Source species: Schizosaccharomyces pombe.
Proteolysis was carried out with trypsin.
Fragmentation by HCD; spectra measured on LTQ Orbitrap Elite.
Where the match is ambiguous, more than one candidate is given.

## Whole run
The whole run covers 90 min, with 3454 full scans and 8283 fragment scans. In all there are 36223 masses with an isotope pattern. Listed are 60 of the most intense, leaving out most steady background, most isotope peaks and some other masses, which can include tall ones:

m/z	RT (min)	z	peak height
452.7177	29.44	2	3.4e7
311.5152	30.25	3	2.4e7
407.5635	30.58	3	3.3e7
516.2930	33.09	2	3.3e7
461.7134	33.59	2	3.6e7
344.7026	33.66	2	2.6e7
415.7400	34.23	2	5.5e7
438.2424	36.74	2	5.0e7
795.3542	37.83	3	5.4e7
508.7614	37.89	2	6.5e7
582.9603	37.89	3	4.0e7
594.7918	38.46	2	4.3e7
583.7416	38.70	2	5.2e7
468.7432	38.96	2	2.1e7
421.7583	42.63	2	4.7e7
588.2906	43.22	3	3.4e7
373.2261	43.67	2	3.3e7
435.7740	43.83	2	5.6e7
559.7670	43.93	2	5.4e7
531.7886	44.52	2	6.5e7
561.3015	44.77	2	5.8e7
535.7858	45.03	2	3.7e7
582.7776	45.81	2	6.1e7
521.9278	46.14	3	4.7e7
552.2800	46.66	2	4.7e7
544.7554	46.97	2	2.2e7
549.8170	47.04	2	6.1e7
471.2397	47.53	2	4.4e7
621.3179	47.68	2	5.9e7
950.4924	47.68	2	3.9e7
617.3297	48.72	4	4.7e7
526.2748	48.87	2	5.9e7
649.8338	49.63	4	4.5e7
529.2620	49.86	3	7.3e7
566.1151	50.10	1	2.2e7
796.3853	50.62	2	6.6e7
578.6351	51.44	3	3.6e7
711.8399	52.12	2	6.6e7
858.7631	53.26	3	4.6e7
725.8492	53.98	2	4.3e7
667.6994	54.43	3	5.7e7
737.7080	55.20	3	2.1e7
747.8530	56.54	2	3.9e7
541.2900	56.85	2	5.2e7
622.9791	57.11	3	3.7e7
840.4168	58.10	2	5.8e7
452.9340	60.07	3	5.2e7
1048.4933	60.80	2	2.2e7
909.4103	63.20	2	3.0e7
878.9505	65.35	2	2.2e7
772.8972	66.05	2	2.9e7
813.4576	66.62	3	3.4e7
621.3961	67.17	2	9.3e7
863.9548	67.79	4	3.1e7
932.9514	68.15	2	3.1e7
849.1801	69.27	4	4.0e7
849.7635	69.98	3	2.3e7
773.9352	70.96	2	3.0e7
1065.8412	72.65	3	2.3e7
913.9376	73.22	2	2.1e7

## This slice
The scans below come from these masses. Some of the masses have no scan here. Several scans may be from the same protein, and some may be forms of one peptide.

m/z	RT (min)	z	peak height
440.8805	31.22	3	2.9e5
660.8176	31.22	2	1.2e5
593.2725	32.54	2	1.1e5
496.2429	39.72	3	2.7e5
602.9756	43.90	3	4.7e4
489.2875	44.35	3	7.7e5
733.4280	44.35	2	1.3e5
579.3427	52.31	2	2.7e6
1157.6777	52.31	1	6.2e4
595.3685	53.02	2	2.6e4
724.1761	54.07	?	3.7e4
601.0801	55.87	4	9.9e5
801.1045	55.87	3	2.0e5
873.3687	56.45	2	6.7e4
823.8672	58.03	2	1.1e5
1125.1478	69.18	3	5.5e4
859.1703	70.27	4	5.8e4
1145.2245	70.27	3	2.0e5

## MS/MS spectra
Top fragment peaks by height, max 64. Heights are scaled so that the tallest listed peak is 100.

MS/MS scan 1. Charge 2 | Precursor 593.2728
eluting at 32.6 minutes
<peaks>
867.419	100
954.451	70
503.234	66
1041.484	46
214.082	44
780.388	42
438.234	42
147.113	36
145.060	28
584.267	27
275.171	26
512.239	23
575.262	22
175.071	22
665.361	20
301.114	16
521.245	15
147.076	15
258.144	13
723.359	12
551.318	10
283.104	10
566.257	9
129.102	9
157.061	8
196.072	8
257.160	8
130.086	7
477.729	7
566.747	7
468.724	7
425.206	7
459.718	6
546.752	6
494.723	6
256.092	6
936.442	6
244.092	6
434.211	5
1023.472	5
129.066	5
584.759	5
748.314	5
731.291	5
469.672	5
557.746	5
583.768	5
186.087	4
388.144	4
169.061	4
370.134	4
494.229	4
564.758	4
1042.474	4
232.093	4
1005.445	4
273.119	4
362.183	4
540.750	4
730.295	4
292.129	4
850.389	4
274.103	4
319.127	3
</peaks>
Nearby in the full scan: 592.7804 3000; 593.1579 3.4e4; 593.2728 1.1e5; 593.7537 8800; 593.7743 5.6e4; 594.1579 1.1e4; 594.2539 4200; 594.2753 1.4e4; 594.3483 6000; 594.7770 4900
Top candidate: not identified

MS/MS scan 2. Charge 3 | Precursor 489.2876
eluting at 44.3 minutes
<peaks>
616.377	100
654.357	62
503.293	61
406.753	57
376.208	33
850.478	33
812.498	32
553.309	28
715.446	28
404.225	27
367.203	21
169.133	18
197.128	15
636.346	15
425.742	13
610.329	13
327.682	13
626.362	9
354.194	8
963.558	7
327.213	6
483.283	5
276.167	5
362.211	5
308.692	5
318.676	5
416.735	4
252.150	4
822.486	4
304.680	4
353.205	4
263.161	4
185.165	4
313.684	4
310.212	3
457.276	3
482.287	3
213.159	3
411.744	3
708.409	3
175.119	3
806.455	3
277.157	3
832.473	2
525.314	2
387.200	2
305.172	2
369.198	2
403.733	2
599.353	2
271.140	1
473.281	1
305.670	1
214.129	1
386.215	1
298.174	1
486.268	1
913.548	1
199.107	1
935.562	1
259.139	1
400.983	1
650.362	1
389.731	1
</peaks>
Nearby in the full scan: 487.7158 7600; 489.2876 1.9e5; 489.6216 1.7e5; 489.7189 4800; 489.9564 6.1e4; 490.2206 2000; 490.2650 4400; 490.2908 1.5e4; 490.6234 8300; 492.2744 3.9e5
Top candidate: GRLPETPVIVQTR (almost certain)
Source protein: Large ribosomal subunit protein uL15A (rpl2802, P36585)
Fragment matches: 169.133 = int PV-CO | 175.119 = y1 | 185.165 = int VI-CO | 197.128 = int PV | 199.107 = int TP | 213.159 = int VI | 214.129 = b2 | 252.150 = y4^2+ | 259.139 = y2-NH3 | 276.167 = y2 | 277.157 = b5^2+ | 298.174 = int TPV | 308.692 = y5^2+ | 310.212 = int PVI | 318.676 = b6-H2O^2+ | 327.213 = b3 | 327.682 = b6^2+ | 367.203 = b7-H2O^2+ | 376.208 = b7^2+ | 386.215 = y3-H2O | 387.200 = y3-NH3 | 404.225 = y3 | 406.753 = y7^2+ | 416.735 = b8-H2O^2+ | 425.742 = b8^2+ | 457.276 = y8^2+ | 473.281 = b9-H2O^2+ | 482.287 = b9^2+ | 483.283 = prec-H2O^3+ | 486.268 = y4-NH3 | 503.293 = y4 | 525.314 = a5 | 553.309 = b5 | 599.353 = y5-NH3 | 616.377 = y5 | 626.362 = a6 | 636.346 = b6-H2O | 654.357 = b6 | 715.446 = y6 | 812.498 = y7 | 822.486 = a8 | 832.473 = b8-H2O | 850.478 = b8 | 913.548 = y8 | 935.562 = a9 | 963.558 = b9

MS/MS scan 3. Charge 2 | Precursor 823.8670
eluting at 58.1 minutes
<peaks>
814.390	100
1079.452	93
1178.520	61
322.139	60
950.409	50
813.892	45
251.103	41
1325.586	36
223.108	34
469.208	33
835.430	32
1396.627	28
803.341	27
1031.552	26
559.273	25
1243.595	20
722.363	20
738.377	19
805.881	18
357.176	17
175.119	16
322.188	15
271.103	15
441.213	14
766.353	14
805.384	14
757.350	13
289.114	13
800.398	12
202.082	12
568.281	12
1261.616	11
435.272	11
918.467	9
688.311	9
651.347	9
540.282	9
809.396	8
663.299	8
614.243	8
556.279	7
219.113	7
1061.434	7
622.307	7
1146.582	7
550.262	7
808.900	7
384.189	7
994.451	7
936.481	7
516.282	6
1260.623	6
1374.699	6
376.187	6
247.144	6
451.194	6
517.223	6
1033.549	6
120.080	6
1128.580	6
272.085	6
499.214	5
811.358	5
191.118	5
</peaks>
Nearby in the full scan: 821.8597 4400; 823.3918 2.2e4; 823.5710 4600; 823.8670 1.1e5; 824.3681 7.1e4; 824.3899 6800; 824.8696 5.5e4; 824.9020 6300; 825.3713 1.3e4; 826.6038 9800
Top candidate: SYAFVEFDEPEDAK (almost certain)
Source protein: Uncharacterized RNA-binding protein C428.12c (SPBC428.12c, O94359)
Fragment matches: 120.080 = immonium F | 191.118 = int AF-CO | 219.113 = int AF | 223.108 = a2 | 247.144 = int FV | 251.103 = b2 | 322.139 = b3 | 376.187 = int FVE | 441.213 = a4 | 451.194 = b4-H2O | 469.208 = b4 | 540.282 = a5 | 550.262 = b5-H2O | 559.273 = y5 | 568.281 = b5 | 663.299 = y11^2+ | 688.311 = y6 | 803.341 = y7 | 950.409 = y8 | 1061.434 = y9-H2O | 1079.452 = y9 | 1178.520 = y10 | 1325.586 = y11 | 1396.627 = y12

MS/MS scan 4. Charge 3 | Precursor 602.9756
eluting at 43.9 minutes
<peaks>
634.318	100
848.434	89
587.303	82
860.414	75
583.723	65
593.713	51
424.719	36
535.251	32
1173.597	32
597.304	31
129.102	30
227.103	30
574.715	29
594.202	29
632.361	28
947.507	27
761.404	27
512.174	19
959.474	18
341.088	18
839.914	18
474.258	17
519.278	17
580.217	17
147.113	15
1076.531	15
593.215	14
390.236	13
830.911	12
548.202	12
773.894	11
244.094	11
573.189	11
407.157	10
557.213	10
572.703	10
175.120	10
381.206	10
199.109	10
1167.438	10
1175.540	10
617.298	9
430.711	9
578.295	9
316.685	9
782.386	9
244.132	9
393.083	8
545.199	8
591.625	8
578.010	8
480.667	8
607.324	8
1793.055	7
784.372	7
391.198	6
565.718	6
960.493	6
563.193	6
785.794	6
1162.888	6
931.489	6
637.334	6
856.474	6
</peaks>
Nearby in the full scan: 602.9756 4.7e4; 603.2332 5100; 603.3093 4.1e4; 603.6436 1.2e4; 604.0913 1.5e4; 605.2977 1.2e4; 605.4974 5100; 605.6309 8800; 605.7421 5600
Top candidate: KDQYVPEVSELEKDK (almost certain)
Source protein: Small ribosomal subunit protein eS17B (rps1702, Q9P7J6)
Fragment matches: 129.102 = y1-H2O | 147.113 = y1 | 227.103 = b2-NH3 | 244.094 = int DQ | 244.132 = b2 | 316.685 = y5^2+ | 381.206 = y6^2+ | 390.236 = y3 | 391.198 = int QYV | 407.157 = int DQY | 424.719 = y7^2+ | 430.711 = b7^2+ | 474.258 = y8^2+ | 519.278 = y4 | 535.251 = b4 | 578.295 = y10-H2O^2+ | 587.303 = y10^2+ | 597.304 = prec-NH3^3+ | 617.298 = b5-NH3 | 632.361 = y5 | 634.318 = b5 | 761.404 = y6 | 773.894 = y13-NH3^2+ | 782.386 = y13^2+ | 830.911 = b14^2+ | 839.914 = y14^2+ | 848.434 = y7 | 860.414 = b7 | 931.489 = a8 | 947.507 = y8 | 959.474 = b8 | 1076.531 = y9 | 1173.597 = y10 | 1175.540 = b10

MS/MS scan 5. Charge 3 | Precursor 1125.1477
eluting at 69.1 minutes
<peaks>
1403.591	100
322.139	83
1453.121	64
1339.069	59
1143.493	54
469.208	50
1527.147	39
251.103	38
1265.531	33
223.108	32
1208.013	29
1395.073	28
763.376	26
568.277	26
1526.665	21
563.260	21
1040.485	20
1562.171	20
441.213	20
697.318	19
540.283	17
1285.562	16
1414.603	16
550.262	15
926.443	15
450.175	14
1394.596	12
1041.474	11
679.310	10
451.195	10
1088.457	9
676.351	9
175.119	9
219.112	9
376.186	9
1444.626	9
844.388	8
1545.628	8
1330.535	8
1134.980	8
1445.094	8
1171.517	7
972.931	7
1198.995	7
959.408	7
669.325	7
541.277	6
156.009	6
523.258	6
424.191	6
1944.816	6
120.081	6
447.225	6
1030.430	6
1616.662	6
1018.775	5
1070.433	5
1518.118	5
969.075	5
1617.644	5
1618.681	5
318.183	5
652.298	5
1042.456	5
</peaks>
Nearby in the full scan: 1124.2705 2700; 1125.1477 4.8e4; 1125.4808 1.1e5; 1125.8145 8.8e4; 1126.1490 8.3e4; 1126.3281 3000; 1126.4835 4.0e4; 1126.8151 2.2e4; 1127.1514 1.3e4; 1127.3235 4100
Against scan 3, the neutral mass is about 1726.70 Da heavier. Recurring here: scan 3's b2, b3, b4 and b5. Shifted by that mass, divided by the ion's charge: that scan's y11^2+ to 1526.665 (y25^2+ here).
Top candidate: SYAFVEFDEPEDAKEAMENMNYSILC[Carbamidomethyl]DR (almost certain)
Source protein: Uncharacterized RNA-binding protein C428.12c (SPBC428.12c, O94359)
Fragment matches: 120.081 = immonium F | 175.119 = y1 | 219.112 = int AF | 223.108 = a2 | 251.103 = b2 | 318.183 = int AFV | 322.139 = b3 | 376.186 = int FVE | 441.213 = a4 | 447.225 = int AFVE | 450.175 = y3 | 451.195 = b4-H2O | 469.208 = b4 | 523.258 = int FVEF | 540.283 = a5 | 550.262 = b5-H2O | 563.260 = y4 | 568.277 = b5 | 669.325 = a6 | 676.351 = y5 | 679.310 = b6-H2O | 697.318 = b6 | 763.376 = y6 | 844.388 = b7 | 926.443 = y7 | 959.408 = b8 | 972.931 = y16^2+ | 1040.485 = y8 | 1070.433 = b9-H2O | 1088.457 = b9 | 1134.980 = y19-NH3^2+ | 1143.493 = y19^2+ | 1171.517 = y9 | 1198.995 = y20-H2O^2+ | 1208.013 = y20^2+ | 1265.531 = y21^2+ | 1285.562 = y10 | 1330.535 = y22-NH3^2+ | 1339.069 = y22^2+ | 1394.596 = y23-H2O^2+ | 1395.073 = y23-NH3^2+ | 1403.591 = y23^2+ | 1414.603 = y11 | 1444.626 = y24-NH3^2+ | 1453.121 = y24^2+ | 1518.118 = y25-NH3^2+ | 1526.665 = y25^2+ | 1545.628 = y12 | 1562.171 = y26^2+ | 1616.662 = y13

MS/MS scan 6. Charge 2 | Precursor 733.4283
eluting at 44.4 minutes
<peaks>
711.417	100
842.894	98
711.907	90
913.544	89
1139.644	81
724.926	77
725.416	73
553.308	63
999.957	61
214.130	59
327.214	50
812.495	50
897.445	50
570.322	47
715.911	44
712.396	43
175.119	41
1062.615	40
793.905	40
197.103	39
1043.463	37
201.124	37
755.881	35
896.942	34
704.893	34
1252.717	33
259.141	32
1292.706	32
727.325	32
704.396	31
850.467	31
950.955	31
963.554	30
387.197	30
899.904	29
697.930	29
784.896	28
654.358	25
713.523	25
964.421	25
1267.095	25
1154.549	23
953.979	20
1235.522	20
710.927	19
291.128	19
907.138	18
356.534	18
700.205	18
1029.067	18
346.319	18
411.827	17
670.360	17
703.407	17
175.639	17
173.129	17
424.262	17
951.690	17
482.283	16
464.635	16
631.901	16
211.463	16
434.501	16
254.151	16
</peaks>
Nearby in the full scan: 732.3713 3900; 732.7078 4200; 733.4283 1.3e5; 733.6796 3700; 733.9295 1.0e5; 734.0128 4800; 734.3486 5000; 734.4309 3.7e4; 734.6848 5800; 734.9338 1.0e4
Same neutral mass as scan 2, at another charge and at about the same time. Shared peaks include scan 2's b5, b6, b8, b9, b9^2+, y1, y7 and y8.
Top candidate: GRLPETPVIVQTR (almost certain)
Source protein: Large ribosomal subunit protein uL15A (rpl2802, P36585)
Fragment matches: 175.119 = y1 | 197.103 = b2-NH3 | 214.130 = b2 | 259.141 = y2-NH3 | 327.214 = b3 | 387.197 = y3-NH3 | 424.262 = b4 | 482.283 = b9^2+ | 553.308 = b5 | 570.322 = y10^2+ | 654.358 = b6 | 724.926 = prec-NH3^2+ | 812.495 = y7 | 850.467 = b8 | 913.544 = y8 | 963.554 = b9 | 1062.615 = b10 | 1139.644 = y10 | 1252.717 = y11

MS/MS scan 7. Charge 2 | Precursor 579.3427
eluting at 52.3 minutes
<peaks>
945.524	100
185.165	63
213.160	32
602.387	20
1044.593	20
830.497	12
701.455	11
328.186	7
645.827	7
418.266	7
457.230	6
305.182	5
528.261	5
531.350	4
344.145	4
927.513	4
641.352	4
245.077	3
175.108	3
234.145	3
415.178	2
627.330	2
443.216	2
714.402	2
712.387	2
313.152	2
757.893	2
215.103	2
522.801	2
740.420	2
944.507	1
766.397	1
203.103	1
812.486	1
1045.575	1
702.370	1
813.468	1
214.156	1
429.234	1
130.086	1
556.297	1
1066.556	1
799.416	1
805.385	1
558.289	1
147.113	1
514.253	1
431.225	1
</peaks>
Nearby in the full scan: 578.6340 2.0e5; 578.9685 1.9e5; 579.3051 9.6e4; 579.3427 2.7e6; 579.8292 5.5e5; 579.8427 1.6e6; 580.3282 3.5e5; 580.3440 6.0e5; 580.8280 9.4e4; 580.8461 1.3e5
Top candidate: IVDEVAIIASK (almost certain)
Source protein: Small ribosomal subunit protein eS17B (rps1702, Q9P7J6) (or a close relative)
Fragment matches: 130.086 = y1-NH3 | 147.113 = y1 | 185.165 = a2 | 213.160 = b2 | 215.103 = int VD | 234.145 = y2 | 245.077 = int DE | 305.182 = y3 | 328.186 = b3 | 344.145 = int VDE | 418.266 = y4 | 429.234 = a4 | 443.216 = int VDEV | 457.230 = b4 | 522.801 = y10^2+ | 531.350 = y5 | 556.297 = b5 | 602.387 = y6 | 627.330 = b6 | 701.455 = y7 | 740.420 = b7 | 812.486 = y8-H2O | 813.468 = y8-NH3 | 830.497 = y8 | 927.513 = y9-H2O | 945.524 = y9 | 1044.593 = y10

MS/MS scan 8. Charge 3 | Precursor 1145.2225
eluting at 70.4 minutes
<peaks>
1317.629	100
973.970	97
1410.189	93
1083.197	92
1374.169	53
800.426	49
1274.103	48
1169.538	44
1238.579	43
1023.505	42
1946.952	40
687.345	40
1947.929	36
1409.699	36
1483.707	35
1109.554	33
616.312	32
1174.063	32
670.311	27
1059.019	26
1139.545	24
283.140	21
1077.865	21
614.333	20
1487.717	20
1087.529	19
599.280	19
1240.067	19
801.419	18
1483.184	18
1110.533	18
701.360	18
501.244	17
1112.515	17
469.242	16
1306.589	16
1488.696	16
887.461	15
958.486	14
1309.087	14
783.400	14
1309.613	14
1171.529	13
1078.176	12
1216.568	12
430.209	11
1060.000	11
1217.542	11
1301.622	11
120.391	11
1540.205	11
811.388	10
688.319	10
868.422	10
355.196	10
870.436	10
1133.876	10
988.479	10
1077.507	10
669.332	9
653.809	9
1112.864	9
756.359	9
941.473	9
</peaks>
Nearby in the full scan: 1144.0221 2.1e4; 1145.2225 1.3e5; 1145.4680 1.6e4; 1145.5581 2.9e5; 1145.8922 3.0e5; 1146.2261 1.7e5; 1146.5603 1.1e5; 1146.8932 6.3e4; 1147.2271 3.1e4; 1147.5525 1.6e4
Top candidate: VSPANFALSAEETAVPDIAMLHPESADFQTFK (highly likely)
Source protein: Uncharacterized RNA-binding protein C428.12c (SPBC428.12c, O94359)
Fragment matches: 283.140 = int PAN | 355.196 = b4 | 430.209 = int PANF | 469.242 = b5 | 501.244 = int PANFA | 599.280 = b6-NH3 | 616.312 = b6 | 653.809 = y11^2+ | 669.332 = b7-H2O | 670.311 = b7-NH3 | 687.345 = b7 | 783.400 = b8-NH3 | 800.426 = b8 | 811.388 = y14^2+ | 870.436 = b9-NH3 | 887.461 = b9 | 941.473 = b10-NH3 | 958.486 = b10 | 973.970 = y17^2+ | 1023.505 = y18^2+ | 1059.019 = y19^2+ | 1087.529 = b11 | 1109.554 = y20^2+ | 1139.545 = prec-NH3^3+ | 1169.538 = y10 | 1174.063 = y21^2+ | 1216.568 = b12 | 1238.579 = y22^2+ | 1274.103 = y23^2+ | 1306.589 = y11 | 1309.087 = y24-NH3^2+ | 1317.629 = b13 | 1374.169 = y25^2+ | 1409.699 = y26^2+ | 1410.189 = y26^2+ 13C | 1487.717 = b15 | 1946.952 = y17

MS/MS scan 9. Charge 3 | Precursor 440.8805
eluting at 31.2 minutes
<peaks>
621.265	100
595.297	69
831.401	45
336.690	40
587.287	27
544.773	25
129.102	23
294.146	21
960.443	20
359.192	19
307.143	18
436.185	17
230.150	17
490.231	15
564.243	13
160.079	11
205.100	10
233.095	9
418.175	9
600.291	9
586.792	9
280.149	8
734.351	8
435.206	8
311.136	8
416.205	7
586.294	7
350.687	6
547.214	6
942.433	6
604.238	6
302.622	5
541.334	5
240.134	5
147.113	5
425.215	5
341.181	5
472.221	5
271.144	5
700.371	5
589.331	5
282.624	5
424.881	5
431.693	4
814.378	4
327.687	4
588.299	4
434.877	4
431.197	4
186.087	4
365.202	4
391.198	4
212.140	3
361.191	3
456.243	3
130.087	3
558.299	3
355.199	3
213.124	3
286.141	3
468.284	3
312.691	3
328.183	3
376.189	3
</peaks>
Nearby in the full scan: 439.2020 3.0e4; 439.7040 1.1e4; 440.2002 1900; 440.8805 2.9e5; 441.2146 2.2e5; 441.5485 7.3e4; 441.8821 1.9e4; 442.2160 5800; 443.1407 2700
Top candidate: MTKEPLGQEC[Carbamidomethyl]K (almost certain)
Source protein: Pre-mRNA-splicing factor cwf5 (cwf5, O59800)
Fragment matches: 129.102 = y1-H2O | 130.087 = y1-NH3 | 147.113 = y1 | 186.087 = int GQ | 205.100 = a2 | 212.140 = int TK-H2O | 230.150 = int TK | 233.095 = b2 | 282.624 = y4^2+ | 294.146 = b5^2+ | 302.622 = y5-NH3^2+ | 307.143 = y2 | 311.136 = y5^2+ | 341.181 = int TKE-H2O | 350.687 = b6^2+ | 355.199 = int KEP | 359.192 = int TKE | 361.191 = b3 | 416.205 = y7^2+ | 418.175 = y3-H2O | 434.877 = prec-H2O^3+ | 435.206 = prec-NH3^3+ | 436.185 = y3 | 456.243 = int TKEP | 468.284 = int KEPL | 472.221 = b4-H2O | 490.231 = b4 | 544.773 = y9^2+ | 547.214 = y4-NH3 | 564.243 = y4 | 586.294 = y10-H2O^2+ | 586.792 = y10-H2O^2+ 13C | 587.287 = b5 | 595.297 = y10^2+ | 604.238 = y5-NH3 | 621.265 = y5 | 700.371 = b6 | 734.351 = y6 | 814.378 = y7-NH3 | 831.401 = y7 | 942.433 = y8-H2O | 960.443 = y8

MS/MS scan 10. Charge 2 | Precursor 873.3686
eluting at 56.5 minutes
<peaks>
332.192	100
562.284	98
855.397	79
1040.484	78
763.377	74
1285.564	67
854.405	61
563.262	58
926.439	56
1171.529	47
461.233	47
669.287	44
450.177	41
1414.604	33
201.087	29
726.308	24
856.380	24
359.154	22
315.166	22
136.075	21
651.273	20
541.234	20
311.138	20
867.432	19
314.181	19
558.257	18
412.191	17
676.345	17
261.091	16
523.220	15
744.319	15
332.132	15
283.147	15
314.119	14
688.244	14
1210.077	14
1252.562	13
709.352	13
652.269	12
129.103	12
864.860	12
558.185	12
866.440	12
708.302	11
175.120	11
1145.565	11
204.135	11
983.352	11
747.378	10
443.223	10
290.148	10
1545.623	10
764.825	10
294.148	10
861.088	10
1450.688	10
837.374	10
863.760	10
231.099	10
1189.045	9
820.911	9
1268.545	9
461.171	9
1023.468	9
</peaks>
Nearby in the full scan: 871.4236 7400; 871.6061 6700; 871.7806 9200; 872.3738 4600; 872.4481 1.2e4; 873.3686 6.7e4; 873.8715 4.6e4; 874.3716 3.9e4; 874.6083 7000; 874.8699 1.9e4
Compared with scan 5, this peptide measures about 1627.70 Da lighter. Recurring here: that scan's y4, y5, y6, y7, y8, y9, y10 and y11.
Top candidate: EAMENMNYSILC[Carbamidomethyl]DR (almost certain)
Source protein: Uncharacterized RNA-binding protein C428.12c (SPBC428.12c, O94359)
Fragment matches: 136.075 = immonium Y | 175.120 = y1 | 201.087 = b2 | 261.091 = int ME | 290.148 = y2 | 314.119 = b3-H2O | 332.132 = b3 | 450.177 = y3 | 461.171 = b4 | 558.185 = b5-NH3 | 563.262 = y4 | 676.345 = y5 | 688.244 = b6-H2O | 763.377 = y6 | 764.825 = y12-NH3^2+ | 864.860 = prec-NH3^2+ | 926.439 = y7 | 983.352 = b8 | 1023.468 = y8-NH3 | 1040.484 = y8 | 1171.529 = y9 | 1268.545 = y10-NH3 | 1285.564 = y10 | 1414.604 = y11

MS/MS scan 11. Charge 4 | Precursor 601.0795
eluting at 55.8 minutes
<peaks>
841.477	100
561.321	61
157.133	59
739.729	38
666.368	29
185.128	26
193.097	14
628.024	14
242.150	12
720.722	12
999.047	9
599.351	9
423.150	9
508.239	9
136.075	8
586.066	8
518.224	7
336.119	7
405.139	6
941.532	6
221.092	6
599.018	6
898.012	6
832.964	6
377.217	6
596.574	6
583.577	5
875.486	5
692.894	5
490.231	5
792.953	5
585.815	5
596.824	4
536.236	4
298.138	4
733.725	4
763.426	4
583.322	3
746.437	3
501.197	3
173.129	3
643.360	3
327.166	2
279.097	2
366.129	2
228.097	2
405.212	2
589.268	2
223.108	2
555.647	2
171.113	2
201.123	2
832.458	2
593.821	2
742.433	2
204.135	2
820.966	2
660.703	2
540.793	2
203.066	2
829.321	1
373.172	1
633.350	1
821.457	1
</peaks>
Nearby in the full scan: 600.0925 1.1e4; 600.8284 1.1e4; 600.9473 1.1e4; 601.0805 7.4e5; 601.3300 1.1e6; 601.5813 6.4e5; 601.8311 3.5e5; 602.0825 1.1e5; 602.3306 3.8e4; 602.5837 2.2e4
Top candidate: ALGYDSIPTVVVAASRPERPFR (almost certain)
Source protein: Small ribosomal subunit protein eS17B (rps1702, Q9P7J6)
Fragment matches: 136.075 = immonium Y | 157.133 = a2 | 171.113 = int LG | 173.129 = int SI-CO | 185.128 = b2 | 193.097 = int GY-CO | 201.123 = int SI | 203.066 = int DS | 221.092 = int GY | 242.150 = b3 | 279.097 = int YD | 336.119 = int GYD | 366.129 = int YDS | 377.217 = a4 | 405.212 = b4 | 423.150 = int GYDS | 540.793 = y19^4+ | 561.321 = y15^3+ | 583.322 = y21^4+ | 583.577 = y21^4+ 13C | 589.268 = b6-H2O | 593.821 = y10^2+ | 596.574 = prec-H2O^4+ | 596.824 = prec-NH3^4+ | 599.018 = y16^3+ | 599.351 = y16^3+ 13C | 628.024 = y17^3+ | 643.360 = y11^2+ | 666.368 = y18^3+ | 692.894 = y12^2+ | 720.722 = y19^3+ | 739.729 = y20^3+ | 742.433 = y13^2+ | 792.953 = y14^2+ | 832.964 = y15-NH3^2+ | 841.477 = y15^2+ | 898.012 = y16^2+ | 941.532 = y17^2+ | 999.047 = y18^2+

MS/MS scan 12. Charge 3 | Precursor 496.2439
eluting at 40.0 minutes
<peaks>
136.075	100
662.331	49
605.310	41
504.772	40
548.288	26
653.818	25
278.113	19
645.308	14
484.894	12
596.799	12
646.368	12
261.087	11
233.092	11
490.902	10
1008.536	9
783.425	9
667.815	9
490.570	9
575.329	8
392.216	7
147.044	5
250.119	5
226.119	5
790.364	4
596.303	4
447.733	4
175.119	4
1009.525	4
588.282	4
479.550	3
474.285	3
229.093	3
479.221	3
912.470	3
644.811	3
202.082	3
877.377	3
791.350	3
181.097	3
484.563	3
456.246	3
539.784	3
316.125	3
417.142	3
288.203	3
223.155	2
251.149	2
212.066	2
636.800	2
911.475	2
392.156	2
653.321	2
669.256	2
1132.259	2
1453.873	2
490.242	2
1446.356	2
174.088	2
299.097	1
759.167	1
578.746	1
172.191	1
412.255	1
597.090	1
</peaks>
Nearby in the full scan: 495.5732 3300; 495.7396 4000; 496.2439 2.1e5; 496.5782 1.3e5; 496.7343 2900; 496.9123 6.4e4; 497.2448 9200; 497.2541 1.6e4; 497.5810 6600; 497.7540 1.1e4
Top candidate: YNNSPQHATWLR (almost certain)
Source protein: Large ribosomal subunit protein eL15B (rpl1502, Q9US22)
Fragment matches: 136.075 = immonium Y | 174.088 = int NS-CO | 175.119 = y1 | 202.082 = int NS | 226.119 = int PQ | 229.093 = int NN | 250.119 = a2 | 261.087 = b2-NH3 | 278.113 = b2 | 288.203 = y2 | 316.125 = int NNS | 392.156 = b3 | 392.216 = y6^2+ | 447.733 = y7-NH3^2+ | 456.246 = y7^2+ | 474.285 = y3 | 490.242 = prec-H2O^3+ | 490.570 = prec-NH3^3+ | 490.902 = prec-NH3^3+ 13C | 504.772 = y8^2+ | 548.288 = y9^2+ | 575.329 = y4 | 596.303 = y10-H2O^2+ | 596.799 = y10-NH3^2+ | 605.310 = y10^2+ | 646.368 = y5 | 653.321 = y11-H2O^2+ | 653.818 = y11-NH3^2+ | 662.331 = y11^2+ | 783.425 = y6 | 1008.536 = y8

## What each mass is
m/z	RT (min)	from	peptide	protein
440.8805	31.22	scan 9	MTKEPLGQEC[Carbamidomethyl]K	cwf5
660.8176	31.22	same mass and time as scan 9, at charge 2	MTKEPLGQEC[Carbamidomethyl]K	cwf5
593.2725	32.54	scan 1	not assigned	-
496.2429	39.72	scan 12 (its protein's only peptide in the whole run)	YNNSPQHATWLR	rpl1502 (rests on one peptide)
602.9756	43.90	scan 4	KDQYVPEVSELEKDK	rps1702
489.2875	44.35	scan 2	GRLPETPVIVQTR	rpl2802
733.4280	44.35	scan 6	GRLPETPVIVQTR	rpl2802
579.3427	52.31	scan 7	IVDEVAIIASK	rps1702 (or a close relative)
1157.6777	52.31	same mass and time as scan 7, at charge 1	IVDEVAIIASK	rps1702 (or a close relative)
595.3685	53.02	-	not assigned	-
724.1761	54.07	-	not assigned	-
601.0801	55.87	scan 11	ALGYDSIPTVVVAASRPERPFR	rps1702
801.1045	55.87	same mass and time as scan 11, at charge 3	ALGYDSIPTVVVAASRPERPFR	rps1702
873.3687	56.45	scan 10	EAMENMNYSILC[Carbamidomethyl]DR	SPBC428.12c
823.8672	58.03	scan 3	SYAFVEFDEPEDAK	SPBC428.12c
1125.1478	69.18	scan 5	SYAFVEFDEPEDAKEAMENMNYSILC[Carbamidomethyl]DR	SPBC428.12c
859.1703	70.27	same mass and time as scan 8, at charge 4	VSPANFALSAEETAVPDIAMLHPESADFQTFK	SPBC428.12c
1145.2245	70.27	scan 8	VSPANFALSAEETAVPDIAMLHPESADFQTFK	SPBC428.12c

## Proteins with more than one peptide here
- Scans 3, 5, 8 and 10: 4 peptides of Uncharacterized RNA-binding protein C428.12c (SPBC428.12c, O94359). These scans cover residues 47-74 and 78-109 of its 116 residues.
- Scans 4, 7 and 11: 3 peptides of Small ribosomal subunit protein eS17B (rps1702, Q9P7J6). These scans cover residues 34-44, 81-95 and 108-129 of its 132 residues. 1 of the peptides could also come from a close relative.